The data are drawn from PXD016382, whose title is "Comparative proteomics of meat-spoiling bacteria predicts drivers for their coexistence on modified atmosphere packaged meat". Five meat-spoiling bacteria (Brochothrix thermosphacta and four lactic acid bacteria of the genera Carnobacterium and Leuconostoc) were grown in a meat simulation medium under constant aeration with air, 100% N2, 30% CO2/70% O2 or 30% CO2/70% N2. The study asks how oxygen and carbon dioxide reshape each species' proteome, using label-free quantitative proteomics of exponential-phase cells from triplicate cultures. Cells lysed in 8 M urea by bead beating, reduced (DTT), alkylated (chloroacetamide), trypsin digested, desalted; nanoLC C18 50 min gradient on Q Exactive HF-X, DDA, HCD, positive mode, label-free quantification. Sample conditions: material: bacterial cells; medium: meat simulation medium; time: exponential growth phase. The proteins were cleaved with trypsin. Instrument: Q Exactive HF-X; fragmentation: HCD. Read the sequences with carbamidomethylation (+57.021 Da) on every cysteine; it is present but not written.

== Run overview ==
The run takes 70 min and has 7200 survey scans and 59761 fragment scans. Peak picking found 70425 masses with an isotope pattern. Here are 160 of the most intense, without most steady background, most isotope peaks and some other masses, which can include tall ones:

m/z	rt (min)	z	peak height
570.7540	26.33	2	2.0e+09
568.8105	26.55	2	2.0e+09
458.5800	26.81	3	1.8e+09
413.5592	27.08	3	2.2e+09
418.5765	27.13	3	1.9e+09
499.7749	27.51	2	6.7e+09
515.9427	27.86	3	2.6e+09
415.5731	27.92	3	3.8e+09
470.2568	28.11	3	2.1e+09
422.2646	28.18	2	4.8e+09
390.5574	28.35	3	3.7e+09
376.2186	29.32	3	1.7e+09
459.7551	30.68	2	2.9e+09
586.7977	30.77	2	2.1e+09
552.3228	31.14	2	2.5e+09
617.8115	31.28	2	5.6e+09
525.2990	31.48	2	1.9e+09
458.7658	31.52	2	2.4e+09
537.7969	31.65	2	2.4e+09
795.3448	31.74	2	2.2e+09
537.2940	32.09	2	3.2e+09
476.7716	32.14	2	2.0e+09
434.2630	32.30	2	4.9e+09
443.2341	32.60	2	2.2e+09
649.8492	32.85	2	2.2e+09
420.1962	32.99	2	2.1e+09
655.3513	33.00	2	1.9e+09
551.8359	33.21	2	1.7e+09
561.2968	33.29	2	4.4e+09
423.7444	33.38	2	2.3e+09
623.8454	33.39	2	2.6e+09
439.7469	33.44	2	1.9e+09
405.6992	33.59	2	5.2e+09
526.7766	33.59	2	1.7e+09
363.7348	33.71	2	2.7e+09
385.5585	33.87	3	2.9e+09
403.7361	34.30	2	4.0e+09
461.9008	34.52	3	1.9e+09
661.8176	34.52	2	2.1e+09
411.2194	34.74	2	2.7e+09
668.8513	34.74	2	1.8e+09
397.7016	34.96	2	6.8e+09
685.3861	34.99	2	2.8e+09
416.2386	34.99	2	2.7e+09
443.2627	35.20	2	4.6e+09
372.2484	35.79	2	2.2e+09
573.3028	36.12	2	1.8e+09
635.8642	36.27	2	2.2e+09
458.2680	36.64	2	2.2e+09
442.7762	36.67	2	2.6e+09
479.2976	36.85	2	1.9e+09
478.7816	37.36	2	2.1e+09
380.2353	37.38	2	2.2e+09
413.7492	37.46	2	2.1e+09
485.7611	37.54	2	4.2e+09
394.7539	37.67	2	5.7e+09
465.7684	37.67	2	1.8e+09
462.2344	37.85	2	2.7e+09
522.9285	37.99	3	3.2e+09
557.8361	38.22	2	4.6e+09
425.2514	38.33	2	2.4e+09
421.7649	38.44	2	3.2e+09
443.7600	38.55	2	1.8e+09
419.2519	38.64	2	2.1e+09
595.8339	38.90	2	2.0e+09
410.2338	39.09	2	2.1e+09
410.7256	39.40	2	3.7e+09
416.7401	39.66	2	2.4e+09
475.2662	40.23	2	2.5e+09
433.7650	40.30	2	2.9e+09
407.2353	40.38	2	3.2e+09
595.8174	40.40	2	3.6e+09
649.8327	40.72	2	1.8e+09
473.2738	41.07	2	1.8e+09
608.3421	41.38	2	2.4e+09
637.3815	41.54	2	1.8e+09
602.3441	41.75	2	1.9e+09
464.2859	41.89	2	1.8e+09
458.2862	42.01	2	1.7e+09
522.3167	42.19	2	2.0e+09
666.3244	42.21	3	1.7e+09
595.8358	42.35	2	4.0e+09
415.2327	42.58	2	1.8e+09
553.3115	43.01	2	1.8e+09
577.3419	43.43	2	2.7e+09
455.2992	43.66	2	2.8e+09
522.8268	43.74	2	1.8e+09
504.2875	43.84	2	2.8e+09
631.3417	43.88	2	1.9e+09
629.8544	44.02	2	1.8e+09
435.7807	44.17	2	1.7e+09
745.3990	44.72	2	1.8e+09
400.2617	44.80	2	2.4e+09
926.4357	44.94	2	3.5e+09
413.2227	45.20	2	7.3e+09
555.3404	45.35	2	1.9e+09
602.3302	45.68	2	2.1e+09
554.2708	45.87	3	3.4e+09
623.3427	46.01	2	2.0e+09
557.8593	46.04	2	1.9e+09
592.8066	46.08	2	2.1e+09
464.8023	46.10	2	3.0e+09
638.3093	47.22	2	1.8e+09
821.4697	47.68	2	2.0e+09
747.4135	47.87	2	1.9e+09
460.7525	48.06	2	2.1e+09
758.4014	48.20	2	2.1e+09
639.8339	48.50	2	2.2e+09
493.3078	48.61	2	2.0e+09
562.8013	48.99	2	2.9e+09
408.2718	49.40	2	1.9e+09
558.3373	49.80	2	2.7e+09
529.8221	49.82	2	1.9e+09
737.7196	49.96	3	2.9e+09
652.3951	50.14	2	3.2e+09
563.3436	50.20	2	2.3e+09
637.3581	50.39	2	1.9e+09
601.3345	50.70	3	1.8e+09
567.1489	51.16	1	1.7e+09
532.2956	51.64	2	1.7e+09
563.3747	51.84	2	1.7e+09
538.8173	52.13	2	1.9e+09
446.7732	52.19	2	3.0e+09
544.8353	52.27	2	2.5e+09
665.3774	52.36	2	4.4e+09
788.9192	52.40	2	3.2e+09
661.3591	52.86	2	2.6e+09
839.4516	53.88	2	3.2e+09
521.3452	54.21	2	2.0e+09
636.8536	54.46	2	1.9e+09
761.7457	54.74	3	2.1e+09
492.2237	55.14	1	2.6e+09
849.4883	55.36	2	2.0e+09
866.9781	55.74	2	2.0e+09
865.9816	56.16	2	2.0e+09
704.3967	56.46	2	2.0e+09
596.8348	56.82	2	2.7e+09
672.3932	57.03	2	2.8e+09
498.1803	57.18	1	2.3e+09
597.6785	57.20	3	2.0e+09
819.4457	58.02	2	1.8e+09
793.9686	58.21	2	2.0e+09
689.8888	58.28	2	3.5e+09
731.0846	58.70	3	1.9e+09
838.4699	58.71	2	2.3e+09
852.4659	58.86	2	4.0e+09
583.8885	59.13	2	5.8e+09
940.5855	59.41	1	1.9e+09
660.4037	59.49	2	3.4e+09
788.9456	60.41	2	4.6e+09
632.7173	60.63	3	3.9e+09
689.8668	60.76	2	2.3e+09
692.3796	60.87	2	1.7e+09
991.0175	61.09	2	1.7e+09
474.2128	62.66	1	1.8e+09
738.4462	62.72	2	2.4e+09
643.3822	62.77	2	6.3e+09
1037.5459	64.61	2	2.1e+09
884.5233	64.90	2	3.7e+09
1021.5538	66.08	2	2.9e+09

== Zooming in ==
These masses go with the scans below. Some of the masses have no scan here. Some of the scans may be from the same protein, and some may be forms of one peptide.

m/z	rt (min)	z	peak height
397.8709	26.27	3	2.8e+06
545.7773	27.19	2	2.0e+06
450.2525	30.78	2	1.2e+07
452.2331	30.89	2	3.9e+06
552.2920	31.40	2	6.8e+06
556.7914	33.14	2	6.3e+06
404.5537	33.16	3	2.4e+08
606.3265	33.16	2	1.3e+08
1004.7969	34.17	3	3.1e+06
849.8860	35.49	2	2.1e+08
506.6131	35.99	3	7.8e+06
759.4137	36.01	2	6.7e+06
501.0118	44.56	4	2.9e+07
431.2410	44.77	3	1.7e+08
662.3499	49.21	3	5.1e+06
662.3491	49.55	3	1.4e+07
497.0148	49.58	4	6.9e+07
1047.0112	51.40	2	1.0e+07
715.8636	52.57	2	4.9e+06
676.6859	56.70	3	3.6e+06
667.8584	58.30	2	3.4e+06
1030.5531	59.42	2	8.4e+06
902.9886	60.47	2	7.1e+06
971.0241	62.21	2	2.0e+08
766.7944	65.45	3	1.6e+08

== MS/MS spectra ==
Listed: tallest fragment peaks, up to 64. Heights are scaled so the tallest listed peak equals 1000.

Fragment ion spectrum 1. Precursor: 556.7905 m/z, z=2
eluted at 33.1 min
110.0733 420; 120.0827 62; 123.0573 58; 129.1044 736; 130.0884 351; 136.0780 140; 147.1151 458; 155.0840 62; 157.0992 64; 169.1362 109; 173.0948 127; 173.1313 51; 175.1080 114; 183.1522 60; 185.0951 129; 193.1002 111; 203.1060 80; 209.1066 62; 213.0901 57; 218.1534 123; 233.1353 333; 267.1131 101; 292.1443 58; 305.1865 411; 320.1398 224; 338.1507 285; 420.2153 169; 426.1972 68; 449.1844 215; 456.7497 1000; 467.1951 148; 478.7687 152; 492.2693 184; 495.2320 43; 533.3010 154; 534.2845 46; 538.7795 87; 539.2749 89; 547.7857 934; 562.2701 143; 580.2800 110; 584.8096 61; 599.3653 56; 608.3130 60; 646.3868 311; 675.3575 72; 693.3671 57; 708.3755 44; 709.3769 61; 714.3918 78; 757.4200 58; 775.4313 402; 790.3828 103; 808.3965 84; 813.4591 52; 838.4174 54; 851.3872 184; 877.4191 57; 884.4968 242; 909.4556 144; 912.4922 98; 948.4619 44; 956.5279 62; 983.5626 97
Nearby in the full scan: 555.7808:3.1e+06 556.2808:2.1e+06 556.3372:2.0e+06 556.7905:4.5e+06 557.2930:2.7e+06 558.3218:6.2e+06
Leading candidate: EAHELIDSAK, probability 99%
Protein: ATP synthase subunit b (atpF, A0A2X0QP91)
Peak labels:
* 110.0733 = H immonium
* 129.1044 = y1-18
* 130.0884 = y1-17
* 147.1151 = y1
* 173.0948 = a2
* 209.1066 = AH internal
* 218.1534 = y2
* 267.1131 = HE internal
* 305.1865 = y3
* 320.1398 = b3-18
* 338.1507 = b3
* 420.2153 = y4
* 449.1844 = b4-18
* 456.7497 = y8^2
* 467.1951 = b4
* 492.2693 = y9^2
* 533.3010 = y5
* 547.7857 = precursor-18^2
* 562.2701 = b5-18
* 580.2800 = b5
* 646.3868 = y6
* 675.3575 = b6-18
* 693.3671 = b6
* 757.4200 = y7-18
* 775.4313 = y7
* 790.3828 = b7-18
* 808.3965 = b7
* 877.4191 = b8-18
* 912.4922 = y8
* 948.4619 = b9-18

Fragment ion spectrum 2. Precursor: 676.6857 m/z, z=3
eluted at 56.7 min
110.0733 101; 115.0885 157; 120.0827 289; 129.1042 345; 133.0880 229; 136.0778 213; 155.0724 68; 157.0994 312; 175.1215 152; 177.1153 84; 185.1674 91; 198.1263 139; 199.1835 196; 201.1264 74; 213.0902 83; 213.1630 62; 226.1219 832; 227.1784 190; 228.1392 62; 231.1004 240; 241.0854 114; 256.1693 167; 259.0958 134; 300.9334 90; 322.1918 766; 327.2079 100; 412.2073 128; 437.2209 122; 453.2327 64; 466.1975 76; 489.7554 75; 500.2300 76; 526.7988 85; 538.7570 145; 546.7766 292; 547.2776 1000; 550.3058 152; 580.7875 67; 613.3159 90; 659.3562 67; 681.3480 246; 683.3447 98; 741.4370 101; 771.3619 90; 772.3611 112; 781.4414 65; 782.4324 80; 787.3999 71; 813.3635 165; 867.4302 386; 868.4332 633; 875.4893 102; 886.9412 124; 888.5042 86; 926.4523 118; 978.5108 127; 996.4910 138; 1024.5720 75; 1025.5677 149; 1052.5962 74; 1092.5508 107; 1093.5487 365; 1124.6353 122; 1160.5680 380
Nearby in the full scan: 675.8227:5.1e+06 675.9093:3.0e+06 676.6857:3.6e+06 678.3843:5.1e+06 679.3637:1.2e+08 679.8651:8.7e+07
Leading candidate: (carb)-IVAQYHIPHISTGDMFR, probability 90%
Protein: Adenylate kinase (adk, A0A1D2KD15)
Peak labels:
* 110.0733 = H immonium
* 120.0827 = F immonium
* 129.1042 = a1
* 136.0778 = Y immonium
* 157.0994 = b1
* 175.1215 = y1
* 256.1693 = b2
* 322.1918 = y2
* 327.2079 = b3
* 453.2327 = y3
* 500.2300 = AQYH internal
* 580.7875 = y10^2
* 787.3999 = y13^2
* 813.3635 = y7
* 886.9412 = y15^2
* 926.4523 = y8
* 1160.5680 = y10

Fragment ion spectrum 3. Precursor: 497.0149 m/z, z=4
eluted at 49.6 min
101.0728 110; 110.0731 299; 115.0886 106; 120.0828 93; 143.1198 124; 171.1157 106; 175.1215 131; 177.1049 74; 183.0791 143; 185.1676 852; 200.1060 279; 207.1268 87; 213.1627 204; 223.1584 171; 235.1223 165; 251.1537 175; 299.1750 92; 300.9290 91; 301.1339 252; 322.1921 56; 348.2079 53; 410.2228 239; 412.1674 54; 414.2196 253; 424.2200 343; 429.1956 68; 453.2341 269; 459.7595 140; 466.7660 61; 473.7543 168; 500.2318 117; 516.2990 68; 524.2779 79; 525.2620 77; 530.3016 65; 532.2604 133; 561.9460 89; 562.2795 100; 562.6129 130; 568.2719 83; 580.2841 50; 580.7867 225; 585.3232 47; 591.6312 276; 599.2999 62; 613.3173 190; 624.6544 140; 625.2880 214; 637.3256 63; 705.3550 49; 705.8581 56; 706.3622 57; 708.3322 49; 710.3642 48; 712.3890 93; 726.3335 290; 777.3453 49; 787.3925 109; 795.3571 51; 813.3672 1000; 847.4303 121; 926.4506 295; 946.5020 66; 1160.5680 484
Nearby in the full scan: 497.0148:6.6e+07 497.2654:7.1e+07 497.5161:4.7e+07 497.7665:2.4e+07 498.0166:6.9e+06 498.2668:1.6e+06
Relative to scan 2, this peptide measures about 43.00 Da lighter. The peaks in common include that scan's y1, y2, y3, y7, y8, y10, y10^2 and y13^2. Moved by the same mass: scan 2's b2 to 213.1627.
Leading candidate: IVAQYHIPHISTGDMFR, probability 99%
Protein: Adenylate kinase (adk, A0A1D2KD15)
Peak labels:
* 101.0728 = Q immonium
* 110.0731 = H immonium
* 120.0828 = F immonium
* 143.1198 = VA-28 internal
* 171.1157 = VA internal
* 175.1215 = y1
* 185.1676 = a2
* 200.1060 = AQ internal
* 207.1268 = PH-28 internal
* 213.1627 = b2
* 223.1584 = HI-28 internal
* 235.1223 = PH internal
* 251.1537 = HI internal
* 299.1750 = VAQ internal
* 301.1339 = YH internal
* 322.1921 = y2
* 348.2079 = HIP internal
* 414.2196 = YHI internal
* 429.1956 = QYH internal
* 453.2341 = y3
* 500.2318 = AQYH internal
* 525.2620 = y13^3
* 530.3016 = b9^2
* 532.2604 = y9^2
* 580.7867 = y10^2
* 591.6312 = y15^3
* 624.6544 = y16^3
* 625.2880 = y5
* 637.3256 = y11^2
* 705.8581 = y12^2
* 706.3622 = y12^2 M+1
* 712.3890 = b6
* 726.3335 = y6
* 787.3925 = y13^2
* 795.3571 = y7-18
* 813.3672 = y7
* 926.4506 = y8
* 1160.5680 = y10

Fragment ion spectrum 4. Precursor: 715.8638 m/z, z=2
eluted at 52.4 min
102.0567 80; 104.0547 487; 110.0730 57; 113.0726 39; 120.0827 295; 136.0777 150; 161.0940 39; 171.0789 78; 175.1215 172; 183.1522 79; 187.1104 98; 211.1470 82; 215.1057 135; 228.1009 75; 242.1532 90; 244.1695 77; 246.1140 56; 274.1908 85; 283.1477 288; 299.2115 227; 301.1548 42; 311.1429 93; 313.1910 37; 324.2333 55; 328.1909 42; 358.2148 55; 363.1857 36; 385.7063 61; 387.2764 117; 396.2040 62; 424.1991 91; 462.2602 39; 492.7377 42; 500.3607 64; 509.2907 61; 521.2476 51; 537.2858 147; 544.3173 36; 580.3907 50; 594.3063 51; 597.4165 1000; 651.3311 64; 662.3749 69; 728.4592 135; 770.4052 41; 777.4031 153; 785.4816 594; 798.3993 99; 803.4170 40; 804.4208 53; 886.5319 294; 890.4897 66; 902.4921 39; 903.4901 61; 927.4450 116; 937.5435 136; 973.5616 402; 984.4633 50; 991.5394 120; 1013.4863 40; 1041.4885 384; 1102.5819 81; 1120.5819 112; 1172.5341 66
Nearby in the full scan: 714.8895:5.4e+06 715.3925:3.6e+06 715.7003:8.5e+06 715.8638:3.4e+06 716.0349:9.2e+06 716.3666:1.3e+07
Leading candidate: FYETIDTVVMGR, probability 99%
Protein: Dihydrofolate reductase (CNY62_05085, A0A1D2LP81)
Peak labels:
* 102.0567 = E immonium
* 104.0547 = M immonium
* 120.0827 = F immonium
* 136.0777 = Y immonium
* 175.1215 = y1
* 283.1477 = a2
* 311.1429 = b2
* 363.1857 = y3
* 462.2602 = y4
* 662.3749 = y6
* 777.4031 = y7
* 890.4897 = y8
* 991.5394 = y9
* 1102.5819 = y10-18
* 1120.5819 = y10
Further peaks fit a co-eluting peptide: DVLQAVQMSVNPK/2 at m/z 714.89, with b2 215.1057, y2 244.1695, b3 328.1909, y3 358.2148, y5 544.3173, y7 803.4170, y8 902.4921

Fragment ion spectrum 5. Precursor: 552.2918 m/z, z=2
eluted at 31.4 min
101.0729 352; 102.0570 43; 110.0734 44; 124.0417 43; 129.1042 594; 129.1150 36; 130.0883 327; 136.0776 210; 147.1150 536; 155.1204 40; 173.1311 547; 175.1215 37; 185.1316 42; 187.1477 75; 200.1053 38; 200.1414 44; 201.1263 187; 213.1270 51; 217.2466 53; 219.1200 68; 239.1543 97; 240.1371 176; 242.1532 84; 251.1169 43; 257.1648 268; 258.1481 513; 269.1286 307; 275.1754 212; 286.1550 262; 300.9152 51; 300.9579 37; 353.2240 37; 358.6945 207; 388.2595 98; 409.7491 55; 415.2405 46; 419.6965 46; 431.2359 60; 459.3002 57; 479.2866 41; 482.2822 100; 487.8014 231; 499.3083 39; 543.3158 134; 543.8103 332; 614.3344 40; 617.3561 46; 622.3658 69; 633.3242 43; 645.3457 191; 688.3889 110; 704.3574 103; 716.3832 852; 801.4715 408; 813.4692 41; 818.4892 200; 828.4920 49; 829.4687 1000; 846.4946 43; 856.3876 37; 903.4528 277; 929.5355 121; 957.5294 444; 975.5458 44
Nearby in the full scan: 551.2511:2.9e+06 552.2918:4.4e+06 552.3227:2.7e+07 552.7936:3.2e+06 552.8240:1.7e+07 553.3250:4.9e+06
Leading candidate: TVAQADELEK, probability 80%
Protein: Adenylate kinase (adk, A0A1D2KD15), if the peptide is right
Peak labels:
* 130.0883 = y1-17
* 147.1150 = y1
* 173.1311 = a2
* 201.1263 = b2
* 258.1481 = y2-18
* 704.3574 = y6
* 903.4528 = y8

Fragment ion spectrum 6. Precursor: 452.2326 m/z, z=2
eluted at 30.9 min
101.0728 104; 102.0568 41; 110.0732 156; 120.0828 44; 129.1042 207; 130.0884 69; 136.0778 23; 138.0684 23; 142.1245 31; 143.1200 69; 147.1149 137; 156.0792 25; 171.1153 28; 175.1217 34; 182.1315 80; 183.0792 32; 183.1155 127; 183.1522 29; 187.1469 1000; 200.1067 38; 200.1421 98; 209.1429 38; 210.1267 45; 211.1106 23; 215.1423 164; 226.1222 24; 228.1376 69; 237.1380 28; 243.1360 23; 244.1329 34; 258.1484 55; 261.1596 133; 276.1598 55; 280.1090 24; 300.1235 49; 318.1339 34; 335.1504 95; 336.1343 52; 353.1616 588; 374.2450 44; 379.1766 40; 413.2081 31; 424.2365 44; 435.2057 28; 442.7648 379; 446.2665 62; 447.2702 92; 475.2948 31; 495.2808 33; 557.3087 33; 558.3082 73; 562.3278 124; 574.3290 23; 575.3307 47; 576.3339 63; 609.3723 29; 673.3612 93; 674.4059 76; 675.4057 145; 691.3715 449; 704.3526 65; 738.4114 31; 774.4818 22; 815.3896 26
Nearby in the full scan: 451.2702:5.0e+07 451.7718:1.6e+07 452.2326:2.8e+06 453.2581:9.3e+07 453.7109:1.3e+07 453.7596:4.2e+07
Leading candidate: unidentified

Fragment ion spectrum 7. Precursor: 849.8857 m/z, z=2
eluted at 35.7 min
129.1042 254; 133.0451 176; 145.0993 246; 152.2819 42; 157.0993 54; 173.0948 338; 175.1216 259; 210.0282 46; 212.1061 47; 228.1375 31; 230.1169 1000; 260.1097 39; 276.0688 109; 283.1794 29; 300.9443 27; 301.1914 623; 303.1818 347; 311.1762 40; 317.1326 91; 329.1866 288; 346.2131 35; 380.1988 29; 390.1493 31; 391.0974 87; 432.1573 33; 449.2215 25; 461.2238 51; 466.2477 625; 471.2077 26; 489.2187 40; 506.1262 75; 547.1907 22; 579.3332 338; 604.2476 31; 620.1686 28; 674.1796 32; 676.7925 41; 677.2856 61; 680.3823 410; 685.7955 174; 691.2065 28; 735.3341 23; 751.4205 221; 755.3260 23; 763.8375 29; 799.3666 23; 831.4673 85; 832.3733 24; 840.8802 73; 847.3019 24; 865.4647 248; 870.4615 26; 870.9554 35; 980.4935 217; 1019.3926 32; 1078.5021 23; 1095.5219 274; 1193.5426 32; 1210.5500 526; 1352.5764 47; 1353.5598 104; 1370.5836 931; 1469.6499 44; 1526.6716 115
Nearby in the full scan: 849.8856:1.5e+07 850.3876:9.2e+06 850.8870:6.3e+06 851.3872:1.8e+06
Leading candidate: TAGVCDDDNATLYQR, probability 99%
Protein: Adenylate kinase (adk, A0A1D2KD15)
Peak labels:
* 129.1042 = GV-28 internal
* 133.0451 = C(cam) immonium
* 145.0993 = a2
* 157.0993 = GV internal
* 173.0948 = b2
* 175.1216 = y1
* 212.1061 = b3-18
* 228.1375 = AGV internal
* 230.1169 = b3
* 260.1097 = VC internal
* 276.0688 = CD internal
* 301.1914 = a4
* 303.1818 = y2
* 311.1762 = b4-18
* 317.1326 = GVC internal
* 329.1866 = b4
* 391.0974 = CDD internal
* 432.1573 = GVCD internal
* 449.2215 = y3-17
* 461.2238 = a5
* 466.2477 = y3
* 471.2077 = b5-18
* 489.2187 = b5
* 506.1262 = CDDD internal
* 579.3332 = y4
* 604.2476 = b6
* 676.7925 = y11-18^2
* 677.2856 = y11-17^2
* 680.3823 = y5
* 685.7955 = y11^2
* 735.3341 = y12^2
* 751.4205 = y6
* 755.3260 = y13-17^2
* 763.8375 = y13^2
* 799.3666 = y14^2
* 840.8802 = precursor-18^2
* 865.4647 = y7
* 980.4935 = y8
* 1019.3926 = b10
* 1078.5021 = y9-17
* 1095.5219 = y9
* 1210.5500 = y10
* 1352.5764 = y11-18
* 1353.5598 = y11-17
* 1370.5836 = y11
* 1469.6499 = y12
* 1526.6716 = y13

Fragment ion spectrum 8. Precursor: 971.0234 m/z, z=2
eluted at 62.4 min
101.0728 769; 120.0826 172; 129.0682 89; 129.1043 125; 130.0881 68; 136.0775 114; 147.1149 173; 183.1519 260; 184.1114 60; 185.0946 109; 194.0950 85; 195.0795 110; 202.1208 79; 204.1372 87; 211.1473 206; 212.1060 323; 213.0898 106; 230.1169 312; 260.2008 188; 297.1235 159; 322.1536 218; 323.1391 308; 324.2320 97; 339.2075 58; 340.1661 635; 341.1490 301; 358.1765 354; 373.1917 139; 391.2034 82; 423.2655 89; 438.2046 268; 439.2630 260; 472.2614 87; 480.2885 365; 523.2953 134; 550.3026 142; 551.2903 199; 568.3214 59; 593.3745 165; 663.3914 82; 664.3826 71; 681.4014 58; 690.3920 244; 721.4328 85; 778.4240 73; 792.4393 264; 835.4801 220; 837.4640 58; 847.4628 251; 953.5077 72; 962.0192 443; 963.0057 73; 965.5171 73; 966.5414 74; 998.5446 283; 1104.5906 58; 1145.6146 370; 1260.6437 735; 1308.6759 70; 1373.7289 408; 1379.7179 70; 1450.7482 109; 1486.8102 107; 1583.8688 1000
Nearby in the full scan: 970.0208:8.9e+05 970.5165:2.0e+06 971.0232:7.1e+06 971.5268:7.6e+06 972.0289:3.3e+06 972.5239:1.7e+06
Leading candidate: QTQPLLDFYNQLGYLK, probability 99%
Protein: Adenylate kinase (adk, A0A1D2KD15)
Peak labels:
* 101.0728 = a1
* 120.0826 = F immonium
* 129.1043 = y1-18
* 130.0881 = y1-17
* 136.0775 = Y immonium
* 147.1149 = y1
* 183.1519 = PL-28 internal
* 202.1208 = a2
* 211.1473 = PL internal
* 212.1060 = b2-18
* 213.0898 = b2-17
* 230.1169 = b2
* 260.2008 = y2
* 324.2320 = PLL internal
* 339.2075 = QPL internal
* 340.1661 = b3-18
* 341.1490 = b3-17
* 358.1765 = b3
* 423.2655 = y3
* 438.2046 = b4-17
* 439.2630 = PLLD internal
* 480.2885 = y4
* 550.3026 = b5-18
* 551.2903 = b5-17
* 568.3214 = b5
* 593.3745 = y5
* 663.3914 = b6-18
* 664.3826 = b6-17
* 681.4014 = b6
* 721.4328 = y6
* 778.4240 = b7-18
* 792.4393 = y13^2
* 835.4801 = y7
* 847.4628 = y14-18^2
* 962.0192 = precursor-18^2
* 998.5446 = y8
* 1145.6146 = y9
* 1260.6437 = y10
* 1373.7289 = y11
* 1486.8102 = y12
* 1583.8688 = y13

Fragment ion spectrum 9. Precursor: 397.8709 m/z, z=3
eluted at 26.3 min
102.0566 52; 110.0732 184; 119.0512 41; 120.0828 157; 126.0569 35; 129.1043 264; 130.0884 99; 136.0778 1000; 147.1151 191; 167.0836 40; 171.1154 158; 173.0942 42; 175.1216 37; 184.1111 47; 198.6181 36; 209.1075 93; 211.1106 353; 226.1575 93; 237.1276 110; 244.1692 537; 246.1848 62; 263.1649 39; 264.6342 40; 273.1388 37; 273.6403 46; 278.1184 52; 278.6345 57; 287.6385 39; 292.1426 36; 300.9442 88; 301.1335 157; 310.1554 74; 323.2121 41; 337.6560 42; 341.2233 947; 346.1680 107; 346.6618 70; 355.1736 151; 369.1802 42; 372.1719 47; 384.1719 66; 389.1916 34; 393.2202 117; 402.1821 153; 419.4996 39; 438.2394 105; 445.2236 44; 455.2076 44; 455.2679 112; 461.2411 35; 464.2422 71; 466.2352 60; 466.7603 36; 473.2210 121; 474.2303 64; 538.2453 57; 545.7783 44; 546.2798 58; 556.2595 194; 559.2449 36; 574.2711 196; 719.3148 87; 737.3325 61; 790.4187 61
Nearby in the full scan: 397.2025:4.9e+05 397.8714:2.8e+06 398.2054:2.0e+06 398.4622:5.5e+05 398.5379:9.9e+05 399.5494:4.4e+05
Leading candidate: TYHATYNPPK, probability 99%
Protein: Adenylate kinase (adk, A0A1D2KD15)
Peak labels:
* 110.0732 = H immonium
* 129.1043 = y1-18
* 130.0884 = y1-17
* 136.0778 = Y immonium
* 147.1151 = y1
* 171.1154 = y3^2
* 173.0942 = AT internal
* 209.1075 = HA internal
* 226.1575 = y2-18
* 237.1276 = a2
* 244.1692 = y2
* 273.1388 = YH-28 internal
* 278.1184 = YN internal
* 278.6345 = b5-18^2
* 287.6385 = b5^2
* 292.1426 = HAT-18 internal
* 301.1335 = YH internal
* 310.1554 = HAT internal
* 323.2121 = y3-18
* 341.2233 = y3
* 372.1719 = YHA internal
* 384.1719 = b3-18
* 402.1821 = b3
* 438.2394 = y4-17
* 445.2236 = a4
* 455.2076 = b4-18
* 455.2679 = y4
* 464.2422 = y8^2
* 473.2210 = b4
* 545.7783 = y9^2
* 546.2798 = y9^2 M+1
* 556.2595 = b5-18
* 574.2711 = b5
* 737.3325 = b6
* 790.4187 = y7

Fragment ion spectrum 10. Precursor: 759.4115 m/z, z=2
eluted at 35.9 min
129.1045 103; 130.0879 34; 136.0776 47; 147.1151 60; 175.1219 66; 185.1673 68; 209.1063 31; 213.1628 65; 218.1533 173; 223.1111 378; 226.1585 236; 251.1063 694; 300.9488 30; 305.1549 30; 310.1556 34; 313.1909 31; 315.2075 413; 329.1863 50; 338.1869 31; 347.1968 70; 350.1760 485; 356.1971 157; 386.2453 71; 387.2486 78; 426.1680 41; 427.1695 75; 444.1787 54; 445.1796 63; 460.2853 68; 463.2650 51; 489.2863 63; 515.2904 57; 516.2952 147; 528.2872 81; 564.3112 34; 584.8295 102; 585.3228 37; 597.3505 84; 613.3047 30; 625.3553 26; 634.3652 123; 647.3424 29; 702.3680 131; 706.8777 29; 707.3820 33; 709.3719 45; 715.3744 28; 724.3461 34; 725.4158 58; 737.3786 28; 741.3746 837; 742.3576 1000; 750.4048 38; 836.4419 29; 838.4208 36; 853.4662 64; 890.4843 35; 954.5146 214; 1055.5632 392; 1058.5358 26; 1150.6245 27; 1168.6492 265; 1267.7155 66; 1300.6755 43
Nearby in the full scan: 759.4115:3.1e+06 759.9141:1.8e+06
Leading candidate: SYVLTTQQHLEAK, probability 99%
Protein: Dihydrofolate reductase (CNY62_05085, A0A1D2LP81)
Peak labels:
* 129.1045 = y1-18
* 130.0879 = y1-17
* 136.0776 = Y immonium
* 147.1151 = y1
* 185.1673 = VL-28 internal
* 213.1628 = VL internal
* 218.1533 = y2
* 223.1111 = a2
* 251.1063 = b2
* 329.1863 = y3-18
* 347.1968 = y3
* 350.1760 = b3
* 460.2853 = y4
* 463.2650 = b4
* 528.2872 = y9^2
* 564.3112 = b5
* 584.8295 = y10^2
* 597.3505 = y5
* 625.3553 = y11-18^2
* 634.3652 = y11^2
* 750.4048 = precursor-18^2
* 836.4419 = y7-17
* 853.4662 = y7
* 954.5146 = y8
* 1055.5632 = y9
* 1058.5358 = b9
* 1168.6492 = y10
* 1267.7155 = y11
* 1300.6755 = b11

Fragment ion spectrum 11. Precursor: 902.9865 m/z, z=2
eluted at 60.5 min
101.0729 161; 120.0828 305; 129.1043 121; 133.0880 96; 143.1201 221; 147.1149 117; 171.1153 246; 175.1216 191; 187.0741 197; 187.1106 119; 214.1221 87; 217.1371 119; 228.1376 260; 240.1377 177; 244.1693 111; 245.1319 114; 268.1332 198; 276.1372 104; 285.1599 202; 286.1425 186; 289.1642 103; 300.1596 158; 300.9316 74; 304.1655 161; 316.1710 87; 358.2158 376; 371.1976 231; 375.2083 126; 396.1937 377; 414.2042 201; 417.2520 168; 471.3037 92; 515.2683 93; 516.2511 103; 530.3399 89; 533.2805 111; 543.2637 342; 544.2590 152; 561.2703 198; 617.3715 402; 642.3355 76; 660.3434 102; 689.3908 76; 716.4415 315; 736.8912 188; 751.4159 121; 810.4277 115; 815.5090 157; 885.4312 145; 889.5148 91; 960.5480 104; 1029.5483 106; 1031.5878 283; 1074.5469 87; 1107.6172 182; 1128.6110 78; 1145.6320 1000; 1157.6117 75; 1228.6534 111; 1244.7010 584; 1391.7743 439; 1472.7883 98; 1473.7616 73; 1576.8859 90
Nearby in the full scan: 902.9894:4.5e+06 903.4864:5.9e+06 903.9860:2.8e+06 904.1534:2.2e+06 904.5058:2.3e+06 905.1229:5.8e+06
Leading candidate: EGVQFVNESVVSLIER, probability 99%
Protein: Dihydrofolate reductase (CNY62_05085, A0A1D2LP81)
Peak labels:
* 101.0729 = Q immonium
* 120.0828 = F immonium
* 175.1216 = y1
* 187.0741 = b2
* 187.1106 = SV internal
* 214.1221 = VN internal
* 228.1376 = VQ internal
* 268.1332 = b3-18
* 276.1372 = QF internal
* 285.1599 = GVQ internal
* 286.1425 = b3
* 304.1655 = y2
* 375.2083 = VQF internal
* 396.1937 = b4-18
* 414.2042 = b4
* 417.2520 = y3
* 530.3399 = y4
* 533.2805 = a5
* 543.2637 = b5-18
* 561.2703 = b5
* 617.3715 = y5
* 642.3355 = b6-18
* 660.3434 = b6
* 716.4415 = y6
* 751.4159 = y13-18^2
* 815.5090 = y7
* 885.4312 = b8-18
* 1031.5878 = y9
* 1128.6110 = y10-17
* 1145.6320 = y10
* 1244.7010 = y11
* 1391.7743 = y12

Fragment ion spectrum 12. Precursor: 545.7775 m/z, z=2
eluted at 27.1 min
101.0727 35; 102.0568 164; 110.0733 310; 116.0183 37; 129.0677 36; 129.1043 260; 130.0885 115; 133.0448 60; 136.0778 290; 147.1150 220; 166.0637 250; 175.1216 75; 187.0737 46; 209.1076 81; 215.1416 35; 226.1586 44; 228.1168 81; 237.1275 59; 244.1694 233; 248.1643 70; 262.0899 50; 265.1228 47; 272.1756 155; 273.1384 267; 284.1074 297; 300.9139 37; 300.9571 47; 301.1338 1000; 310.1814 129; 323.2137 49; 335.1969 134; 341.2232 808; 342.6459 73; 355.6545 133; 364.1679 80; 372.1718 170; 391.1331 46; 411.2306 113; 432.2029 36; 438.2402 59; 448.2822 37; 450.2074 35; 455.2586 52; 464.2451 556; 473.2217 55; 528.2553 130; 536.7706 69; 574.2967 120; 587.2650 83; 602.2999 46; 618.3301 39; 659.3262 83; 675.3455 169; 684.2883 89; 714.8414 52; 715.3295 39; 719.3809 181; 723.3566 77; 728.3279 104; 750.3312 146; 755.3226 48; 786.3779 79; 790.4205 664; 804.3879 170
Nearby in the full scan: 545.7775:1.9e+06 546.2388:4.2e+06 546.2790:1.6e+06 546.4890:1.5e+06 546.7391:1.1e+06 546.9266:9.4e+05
Against scan 9, this peptide measures about 101.05 Da lighter. Recurring here: scan 9's y1, y2, y3, y7 and y8^2. Moved by the same mass: scan 9's b3 to 301.1338 (b2 here), b4 to 372.1718 (b3 here), b5 to 473.2217 (b4 here).
Leading candidate: YHATYNPPK, probability 99%
Protein: Adenylate kinase (adk, A0A1D2KD15)
Peak labels:
* 110.0733 = H immonium
* 129.1043 = y1-18
* 130.0885 = y1-17
* 136.0778 = Y immonium
* 147.1150 = y1
* 209.1076 = HA internal
* 226.1586 = y2-18
* 237.1275 = TY-28 internal
* 244.1694 = y2
* 265.1228 = TY internal
* 273.1384 = a2
* 301.1338 = b2
* 323.2137 = y3-18
* 341.2232 = y3
* 372.1718 = b3
* 438.2402 = y4-17
* 450.2074 = ATYN internal
* 464.2451 = y8^2
* 473.2217 = b4
* 536.7706 = precursor-18^2
* 618.3301 = y5
* 719.3809 = y6
* 750.3312 = b6
* 790.4205 = y7

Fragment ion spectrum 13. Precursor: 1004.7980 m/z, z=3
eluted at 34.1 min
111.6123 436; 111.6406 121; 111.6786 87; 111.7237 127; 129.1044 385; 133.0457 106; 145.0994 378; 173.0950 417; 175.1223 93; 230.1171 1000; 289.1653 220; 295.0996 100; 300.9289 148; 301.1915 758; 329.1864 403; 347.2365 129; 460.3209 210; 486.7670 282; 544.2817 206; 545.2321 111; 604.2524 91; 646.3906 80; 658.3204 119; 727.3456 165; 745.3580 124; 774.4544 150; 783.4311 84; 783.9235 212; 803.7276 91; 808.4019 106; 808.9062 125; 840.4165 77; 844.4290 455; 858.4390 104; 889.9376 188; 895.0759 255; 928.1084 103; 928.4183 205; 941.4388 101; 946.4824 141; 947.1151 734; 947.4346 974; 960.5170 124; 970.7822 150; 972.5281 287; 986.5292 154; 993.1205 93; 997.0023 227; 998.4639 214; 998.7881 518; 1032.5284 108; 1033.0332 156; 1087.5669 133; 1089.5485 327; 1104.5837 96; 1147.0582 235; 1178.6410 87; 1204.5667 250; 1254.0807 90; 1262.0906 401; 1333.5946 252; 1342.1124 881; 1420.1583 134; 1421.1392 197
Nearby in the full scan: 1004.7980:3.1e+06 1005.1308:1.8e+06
Leading candidate: TAGVCDDDNATLYQREDDKPETVENR isolated at M+1, probability 90%
Protein: Adenylate kinase (adk, A0A1D2KD15)
Peak labels:
* 133.0457 = C(cam) immonium
* 145.0994 = a2
* 173.0950 = b2
* 175.1223 = y1
* 230.1171 = b3
* 289.1653 = y2
* 301.1915 = a4
* 329.1864 = b4
* 486.7670 = y8^2
* 544.2817 = y9^2
* 604.2524 = b6
* 808.4019 = y13^2
* 808.9062 = y13^2 M+1
* 844.4290 = y7
* 889.9376 = y14^2
* 946.4824 = y15^2
* 970.7822 = y25^3
* 972.5281 = y8
* 997.0023 = y16^2
* 998.4639 = precursor-18^3
* 998.7881 = precursor-17^3
* 1032.5284 = y17^2
* 1033.0332 = y17^2 M+1
* 1089.5485 = y18^2
* 1147.0582 = y19^2
* 1204.5667 = y20^2
* 1262.0906 = y21^2
* 1333.5946 = y22-17^2
* 1342.1124 = y22^2
* 1420.1583 = y24^2

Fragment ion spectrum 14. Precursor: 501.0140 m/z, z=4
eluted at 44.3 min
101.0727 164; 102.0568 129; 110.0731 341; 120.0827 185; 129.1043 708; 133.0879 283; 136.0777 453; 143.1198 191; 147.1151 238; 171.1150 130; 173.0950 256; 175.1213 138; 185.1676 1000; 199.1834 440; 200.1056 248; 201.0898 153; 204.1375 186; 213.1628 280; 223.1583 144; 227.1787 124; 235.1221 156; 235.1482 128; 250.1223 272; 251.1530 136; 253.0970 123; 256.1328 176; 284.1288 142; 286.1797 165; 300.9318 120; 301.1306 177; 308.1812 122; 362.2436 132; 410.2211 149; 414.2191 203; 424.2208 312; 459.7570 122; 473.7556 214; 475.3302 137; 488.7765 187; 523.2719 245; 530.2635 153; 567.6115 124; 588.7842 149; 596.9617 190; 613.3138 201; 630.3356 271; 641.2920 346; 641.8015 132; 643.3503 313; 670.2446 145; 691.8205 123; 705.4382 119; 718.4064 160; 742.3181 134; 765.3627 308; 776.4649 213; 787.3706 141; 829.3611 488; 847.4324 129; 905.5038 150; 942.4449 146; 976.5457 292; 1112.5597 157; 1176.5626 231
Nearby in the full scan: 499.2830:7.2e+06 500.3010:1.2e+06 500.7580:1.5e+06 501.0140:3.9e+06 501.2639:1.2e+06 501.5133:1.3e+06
Against scan 3, the neutral mass is about 16.00 Da heavier. Recurring here: that scan's b2 and y1. Shifted by that mass, divided by the ion's charge: that scan's y7 to 829.3611, y8 to 942.4449, y10 to 1176.5626, y10^2 to 588.7842, y15^3 to 596.9617.
Leading candidate: IVAQYHIPHISTGDM(ox)FR, probability 90%
Protein: Adenylate kinase (adk, A0A1D2KD15)
Peak labels:
* 101.0727 = Q immonium
* 110.0731 = H immonium
* 120.0827 = F immonium
* 136.0777 = Y immonium
* 175.1213 = y1
* 185.1676 = a2
* 213.1628 = b2
* 414.2191 = YHI internal
* 588.7842 = y10^2
* 596.9617 = y15^3
* 765.3627 = y7-64
* 829.3611 = y7
* 905.5038 = b8-17
* 942.4449 = y8
* 1112.5597 = y10-64
* 1176.5626 = y10

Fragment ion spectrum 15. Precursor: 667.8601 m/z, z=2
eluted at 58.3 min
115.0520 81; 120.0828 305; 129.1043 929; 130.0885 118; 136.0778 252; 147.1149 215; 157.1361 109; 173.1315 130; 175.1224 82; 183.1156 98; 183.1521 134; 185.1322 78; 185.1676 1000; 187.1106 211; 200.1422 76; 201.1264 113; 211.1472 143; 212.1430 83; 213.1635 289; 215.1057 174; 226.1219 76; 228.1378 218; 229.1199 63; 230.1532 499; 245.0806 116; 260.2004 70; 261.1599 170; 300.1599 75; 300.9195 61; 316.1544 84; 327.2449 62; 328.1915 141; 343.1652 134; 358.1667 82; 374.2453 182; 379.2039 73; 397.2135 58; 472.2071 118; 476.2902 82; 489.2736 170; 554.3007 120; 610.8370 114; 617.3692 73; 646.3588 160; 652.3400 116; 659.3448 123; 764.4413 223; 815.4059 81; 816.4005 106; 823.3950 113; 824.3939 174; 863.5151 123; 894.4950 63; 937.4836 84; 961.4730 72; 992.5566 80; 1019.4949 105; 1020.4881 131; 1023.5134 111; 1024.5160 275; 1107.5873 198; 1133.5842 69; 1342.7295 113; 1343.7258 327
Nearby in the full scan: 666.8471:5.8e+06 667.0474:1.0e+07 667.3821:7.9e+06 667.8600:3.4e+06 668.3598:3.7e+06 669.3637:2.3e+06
Leading candidate: (carb)-AIDEVFKDINK, probability 85%
Protein: Adenylate kinase (adk, A0A1D2KD15)
Peak labels:
* 115.0520 = b1
* 120.0828 = F immonium
* 129.1043 = y1-18
* 130.0885 = y1-17
* 147.1149 = y1
* 200.1422 = a2
* 228.1378 = b2
* 261.1599 = y2
* 343.1652 = b3
* 358.1667 = IDE internal
* 374.2453 = y3
* 472.2071 = b4
* 489.2736 = y4
* 554.3007 = y9^2
* 610.8370 = y10^2
* 617.3692 = y5
* 659.3448 = precursor-17^2
* 764.4413 = y6
* 863.5151 = y7
* 961.4730 = b8
* 992.5566 = y8
* 1107.5873 = y9

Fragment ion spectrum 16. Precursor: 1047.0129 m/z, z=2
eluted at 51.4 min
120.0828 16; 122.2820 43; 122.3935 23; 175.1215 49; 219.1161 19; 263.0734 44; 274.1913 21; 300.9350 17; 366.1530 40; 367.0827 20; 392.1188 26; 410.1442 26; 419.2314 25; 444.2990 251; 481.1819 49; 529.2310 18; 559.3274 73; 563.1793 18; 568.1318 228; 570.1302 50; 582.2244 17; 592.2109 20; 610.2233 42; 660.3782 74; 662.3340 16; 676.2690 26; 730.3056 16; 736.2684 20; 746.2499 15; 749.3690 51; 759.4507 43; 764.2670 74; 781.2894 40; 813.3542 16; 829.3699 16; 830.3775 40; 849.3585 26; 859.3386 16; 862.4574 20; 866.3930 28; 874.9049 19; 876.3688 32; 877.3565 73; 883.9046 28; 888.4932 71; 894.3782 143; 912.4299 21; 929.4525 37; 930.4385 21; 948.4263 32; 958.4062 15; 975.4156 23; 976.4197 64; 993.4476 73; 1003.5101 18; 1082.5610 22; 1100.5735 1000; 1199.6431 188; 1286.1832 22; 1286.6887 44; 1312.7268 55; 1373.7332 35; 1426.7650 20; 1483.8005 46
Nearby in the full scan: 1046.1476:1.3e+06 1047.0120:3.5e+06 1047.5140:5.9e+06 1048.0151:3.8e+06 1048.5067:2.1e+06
Leading candidate: AFM(ox)DEGNLVPDEVTN(deam)GIVR, probability 99%
Protein: Adenylate kinase (adk, A0A1D2KD15)
Peak labels:
* 120.0828 = F immonium
* 175.1215 = y1
* 219.1161 = b2
* 263.0734 = M(ox)D internal
* 274.1913 = y2
* 366.1530 = b3
* 392.1188 = M(ox)DE internal
* 410.1442 = FM(ox)D internal
* 444.2990 = y4
* 481.1819 = b4
* 559.3274 = y5
* 592.2109 = b5-18
* 610.2233 = b5
* 660.3782 = y6
* 759.4507 = y7
* 764.2670 = b7-17
* 781.2894 = b7
* 830.3775 = b8-64
* 876.3688 = b8-18
* 877.3565 = b8-17
* 888.4932 = y8
* 894.3782 = b8
* 929.4525 = b9-64
* 976.4197 = b9-17
* 993.4476 = b9
* 1003.5101 = y9
* 1082.5610 = y10-18
* 1100.5735 = y10
* 1199.6431 = y11
* 1312.7268 = y12
* 1426.7650 = y13
* 1483.8005 = y14

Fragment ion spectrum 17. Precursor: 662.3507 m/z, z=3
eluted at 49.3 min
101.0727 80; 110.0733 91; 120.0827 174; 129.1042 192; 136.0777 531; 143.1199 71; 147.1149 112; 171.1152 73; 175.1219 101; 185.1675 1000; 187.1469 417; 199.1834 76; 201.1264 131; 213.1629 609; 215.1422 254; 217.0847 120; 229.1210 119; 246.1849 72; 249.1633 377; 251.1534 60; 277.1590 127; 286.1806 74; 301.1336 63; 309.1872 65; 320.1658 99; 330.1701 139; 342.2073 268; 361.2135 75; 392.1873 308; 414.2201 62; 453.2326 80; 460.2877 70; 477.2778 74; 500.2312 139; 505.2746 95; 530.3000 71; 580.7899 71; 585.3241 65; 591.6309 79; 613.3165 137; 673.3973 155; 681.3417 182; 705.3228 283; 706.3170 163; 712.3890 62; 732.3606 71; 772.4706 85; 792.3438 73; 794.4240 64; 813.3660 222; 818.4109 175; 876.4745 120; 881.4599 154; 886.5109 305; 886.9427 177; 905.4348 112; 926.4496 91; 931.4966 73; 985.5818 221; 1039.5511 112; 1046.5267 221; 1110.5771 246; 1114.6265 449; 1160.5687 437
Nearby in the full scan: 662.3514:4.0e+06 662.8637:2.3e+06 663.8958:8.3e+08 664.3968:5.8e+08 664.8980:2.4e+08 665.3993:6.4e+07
Same neutral mass as scan 3, at another charge and at about the same time. Recurring here: scan 3's b9^2, y1, y3, y7, y8, y10, y10^2 and y15^3.
Leading candidate: IVAQYHIPHISTGDMFR, probability 90%
Protein: Adenylate kinase (adk, A0A1D2KD15)
Peak labels:
* 101.0727 = Q immonium
* 110.0733 = H immonium
* 120.0827 = F immonium
* 136.0777 = Y immonium
* 175.1219 = y1
* 185.1675 = a2
* 213.1629 = b2
* 414.2201 = YHI internal
* 453.2326 = y3
* 500.2312 = AQYH internal
* 530.3000 = b9^2
* 580.7899 = y10^2
* 591.6309 = y15^3
* 712.3890 = b6
* 813.3660 = y7
* 886.9427 = y15^2
* 926.4496 = y8
* 1160.5687 = y10

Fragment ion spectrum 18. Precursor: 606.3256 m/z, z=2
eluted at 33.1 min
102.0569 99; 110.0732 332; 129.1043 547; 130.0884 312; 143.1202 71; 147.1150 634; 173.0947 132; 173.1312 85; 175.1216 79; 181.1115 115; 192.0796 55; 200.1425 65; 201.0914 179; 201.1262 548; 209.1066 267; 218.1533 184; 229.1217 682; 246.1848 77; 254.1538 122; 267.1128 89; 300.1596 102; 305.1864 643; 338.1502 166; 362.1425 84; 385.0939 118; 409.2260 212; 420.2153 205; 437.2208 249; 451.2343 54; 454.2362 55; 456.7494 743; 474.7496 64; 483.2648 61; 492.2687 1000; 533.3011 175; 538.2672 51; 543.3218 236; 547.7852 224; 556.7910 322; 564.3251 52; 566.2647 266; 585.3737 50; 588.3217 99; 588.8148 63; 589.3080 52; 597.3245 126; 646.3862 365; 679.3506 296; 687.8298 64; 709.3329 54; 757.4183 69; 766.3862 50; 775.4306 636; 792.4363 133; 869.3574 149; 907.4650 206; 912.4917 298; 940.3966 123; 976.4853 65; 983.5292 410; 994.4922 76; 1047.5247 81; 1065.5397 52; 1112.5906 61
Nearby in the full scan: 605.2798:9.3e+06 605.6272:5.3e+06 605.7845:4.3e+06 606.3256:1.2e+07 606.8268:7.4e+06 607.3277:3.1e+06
Against scan 1, this peptide measures about 99.07 Da heavier. The two peak together, so the shorter may have broken off the longer in the ion source. Recurring here: that scan's y3, y4, y5, y6, y7, y8, y8^2 and y9^2. Shifted by that mass: scan 1's b3 to 437.2208 (b4 here), b4 to 566.2647 (b5 here), b5 to 679.3506 (b6 here), b6 to 792.4363 (b7 here), b7 to 907.4650 (b8 here).
Leading candidate: VEAHELIDSAK, probability 99%
Protein: ATP synthase subunit b (atpF, A0A2X0QP91)
Peak labels:
* 102.0569 = E immonium
* 110.0732 = H immonium
* 129.1043 = y1-18
* 130.0884 = y1-17
* 147.1150 = y1
* 173.0947 = EA-28 internal
* 181.1115 = AH-28 internal
* 200.1425 = y2-18
* 201.0914 = EA internal
* 201.1262 = a2
* 209.1066 = AH internal
* 218.1533 = y2
* 229.1217 = b2
* 267.1128 = HE internal
* 300.1596 = b3
* 305.1864 = y3
* 338.1502 = EAH internal
* 409.2260 = a4
* 420.2153 = y4
* 437.2208 = b4
* 451.2343 = AHEL internal
* 454.2362 = b8^2
* 456.7494 = y8^2
* 483.2648 = y9-18^2
* 492.2687 = y9^2
* 533.3011 = y5
* 538.2672 = a5
* 547.7852 = y10-18^2
* 556.7910 = y10^2
* 566.2647 = b5
* 597.3245 = precursor-18^2
* 646.3862 = y6
* 679.3506 = b6
* 757.4183 = y7-18
* 775.4306 = y7
* 792.4363 = b7
* 907.4650 = b8
* 912.4917 = y8
* 976.4853 = b9-18
* 983.5292 = y9
* 994.4922 = b9
* 1047.5247 = b10-18
* 1065.5397 = b10

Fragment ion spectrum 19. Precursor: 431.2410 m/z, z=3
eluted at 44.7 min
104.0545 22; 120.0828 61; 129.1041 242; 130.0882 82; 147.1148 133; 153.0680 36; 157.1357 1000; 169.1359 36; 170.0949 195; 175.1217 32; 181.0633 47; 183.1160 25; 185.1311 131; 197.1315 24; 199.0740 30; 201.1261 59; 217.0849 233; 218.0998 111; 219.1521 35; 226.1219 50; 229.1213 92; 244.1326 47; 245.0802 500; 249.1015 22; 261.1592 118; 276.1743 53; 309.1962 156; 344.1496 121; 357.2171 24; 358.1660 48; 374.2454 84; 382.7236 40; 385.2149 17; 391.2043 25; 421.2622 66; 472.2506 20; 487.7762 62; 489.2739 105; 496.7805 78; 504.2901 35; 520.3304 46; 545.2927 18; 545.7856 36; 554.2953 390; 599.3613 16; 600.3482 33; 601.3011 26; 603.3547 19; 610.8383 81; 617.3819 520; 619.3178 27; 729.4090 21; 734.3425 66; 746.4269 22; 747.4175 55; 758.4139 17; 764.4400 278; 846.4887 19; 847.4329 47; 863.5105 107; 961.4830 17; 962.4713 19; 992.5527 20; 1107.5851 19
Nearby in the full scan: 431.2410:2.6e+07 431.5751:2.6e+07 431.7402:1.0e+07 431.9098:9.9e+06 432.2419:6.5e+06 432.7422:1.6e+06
Against scan 15, the neutral mass is about 43.00 Da lighter. The peaks in common include scan 15's y3, y4, y6, y7, y8, y9, y9^2 and y10^2. Moved by the same mass: scan 15's b2 to 185.1311.
Leading candidate: AIDEVFKDINK, probability 99%
Protein: Adenylate kinase (adk, A0A1D2KD15)
Peak labels:
* 120.0828 = F immonium
* 129.1041 = y1-18
* 130.0882 = y1-17
* 147.1148 = y1
* 157.1357 = a2
* 185.1311 = b2
* 201.1261 = ID-28 internal
* 217.0849 = DE-28 internal
* 229.1213 = ID internal
* 244.1326 = y2-17
* 245.0802 = DE internal
* 261.1592 = y2
* 276.1743 = FK internal
* 344.1496 = DEV internal
* 357.2171 = y3-17
* 358.1660 = IDE internal
* 374.2454 = y3
* 382.7236 = y6^2
* 391.2043 = FKD internal
* 472.2506 = y4-17
* 487.7762 = y8-18^2
* 489.2739 = y4
* 496.7805 = y8^2
* 504.2901 = EVFK internal
* 545.2927 = y9-18^2
* 545.7856 = y9-17^2
* 554.2953 = y9^2
* 599.3613 = y5-18
* 600.3482 = y5-17
* 610.8383 = y10^2
* 746.4269 = y6-18
* 747.4175 = y6-17
* 764.4400 = y6
* 846.4887 = y7-17
* 863.5105 = y7
* 992.5527 = y8
* 1107.5851 = y9

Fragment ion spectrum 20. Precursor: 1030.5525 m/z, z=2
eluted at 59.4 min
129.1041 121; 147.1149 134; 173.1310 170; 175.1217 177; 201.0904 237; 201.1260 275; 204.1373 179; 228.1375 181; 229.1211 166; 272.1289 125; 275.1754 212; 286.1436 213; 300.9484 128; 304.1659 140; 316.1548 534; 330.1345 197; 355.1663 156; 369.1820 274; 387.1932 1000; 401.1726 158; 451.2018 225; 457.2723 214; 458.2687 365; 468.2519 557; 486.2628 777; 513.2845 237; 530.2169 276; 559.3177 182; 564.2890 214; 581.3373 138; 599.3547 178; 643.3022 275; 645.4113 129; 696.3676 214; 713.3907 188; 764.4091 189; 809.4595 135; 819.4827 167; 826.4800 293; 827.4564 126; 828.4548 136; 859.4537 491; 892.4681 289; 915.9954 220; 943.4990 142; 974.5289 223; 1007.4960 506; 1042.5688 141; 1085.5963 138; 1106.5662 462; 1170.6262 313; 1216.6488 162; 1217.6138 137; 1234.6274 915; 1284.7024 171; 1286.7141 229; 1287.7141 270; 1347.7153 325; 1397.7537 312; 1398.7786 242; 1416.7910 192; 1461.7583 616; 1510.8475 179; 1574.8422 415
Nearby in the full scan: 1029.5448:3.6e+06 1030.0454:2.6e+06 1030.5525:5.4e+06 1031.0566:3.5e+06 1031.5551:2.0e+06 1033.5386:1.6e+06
Leading candidate: SLDAVINIQVDQSLLM(ox)ER, probability 99%
Protein: Adenylate kinase (adk, A0A1D2KD15)
Peak labels:
* 173.1310 = a2
* 175.1217 = y1
* 201.1260 = b2
* 228.1375 = IN internal
* 229.1211 = LD internal
* 286.1436 = DAV internal
* 304.1659 = y2
* 316.1548 = b3
* 369.1820 = b4-18
* 387.1932 = b4
* 451.2018 = y3
* 458.2687 = a5
* 468.2519 = b5-18
* 486.2628 = b5
* 564.2890 = y4
* 581.3373 = b6-18
* 696.3676 = b7-17
* 713.3907 = b7
* 764.4091 = y6
* 809.4595 = b8-17
* 826.4800 = b8
* 828.4548 = y14-18^2
* 892.4681 = y7
* 943.4990 = y8-64
* 1007.4960 = y8
* 1042.5688 = y9-64
* 1106.5662 = y9
* 1170.6262 = y10-64
* 1234.6274 = y10
* 1347.7153 = y11
* 1397.7537 = y12-64
* 1461.7583 = y12
* 1510.8475 = y13-64
* 1574.8422 = y13

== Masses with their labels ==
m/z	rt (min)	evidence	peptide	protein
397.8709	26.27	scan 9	TYHATYNPPK	adk
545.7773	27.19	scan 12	YHATYNPPK	adk
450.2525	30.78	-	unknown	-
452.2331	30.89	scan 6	unknown	-
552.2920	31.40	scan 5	TVAQADELEK (uncertain)	adk, if the peptide is right
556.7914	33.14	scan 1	EAHELIDSAK	atpF
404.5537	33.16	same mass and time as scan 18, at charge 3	VEAHELIDSAK	atpF
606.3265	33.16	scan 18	VEAHELIDSAK	atpF
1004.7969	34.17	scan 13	TAGVCDDDNATLYQREDDKPETVENR isolated at M+1	adk
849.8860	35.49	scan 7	TAGVCDDDNATLYQR	adk
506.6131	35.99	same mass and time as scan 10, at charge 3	SYVLTTQQHLEAK	Dihydrofolate reductase (A0A1D2LP81)
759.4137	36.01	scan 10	SYVLTTQQHLEAK	Dihydrofolate reductase (A0A1D2LP81)
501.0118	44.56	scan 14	IVAQYHIPHISTGDM(ox)FR	adk
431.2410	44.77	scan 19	AIDEVFKDINK	adk
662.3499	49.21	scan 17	IVAQYHIPHISTGDMFR	adk
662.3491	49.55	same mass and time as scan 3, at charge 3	IVAQYHIPHISTGDMFR	adk
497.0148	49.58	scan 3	IVAQYHIPHISTGDMFR	adk
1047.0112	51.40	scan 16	AFM(ox)DEGNLVPDEVTN(deam)GIVR	adk
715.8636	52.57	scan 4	FYETIDTVVMGR	Dihydrofolate reductase (A0A1D2LP81)
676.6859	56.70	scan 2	(carb)-IVAQYHIPHISTGDMFR	adk
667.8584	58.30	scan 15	(carb)-AIDEVFKDINK	adk
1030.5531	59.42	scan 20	SLDAVINIQVDQSLLM(ox)ER	adk
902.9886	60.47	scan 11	EGVQFVNESVVSLIER	Dihydrofolate reductase (A0A1D2LP81)
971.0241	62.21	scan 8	QTQPLLDFYNQLGYLK	adk
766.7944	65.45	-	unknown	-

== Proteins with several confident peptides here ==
- Scans 1 and 18: 2 peptides of ATP synthase subunit b (atpF, A0A2X0QP91). These scans cover residues 82-92 of its 172 residues.
- Scans 2, 3, 7, 8, 9, 12, 13, 14, 15, 16, 17, 19 and 20: 9 peptides of Adenylate kinase (adk, A0A1D2KD15). These scans cover residues 20-36, 51-69, 106-123, 136-171, 178-193 and 200-210 of its 214 residues. Scan 5 may belong here too.
- Scans 4, 10 and 11: 3 peptides of Dihydrofolate reductase (CNY62_05085, A0A1D2LP81). These scans cover residues 44-55 and 77-105 of its 178 residues.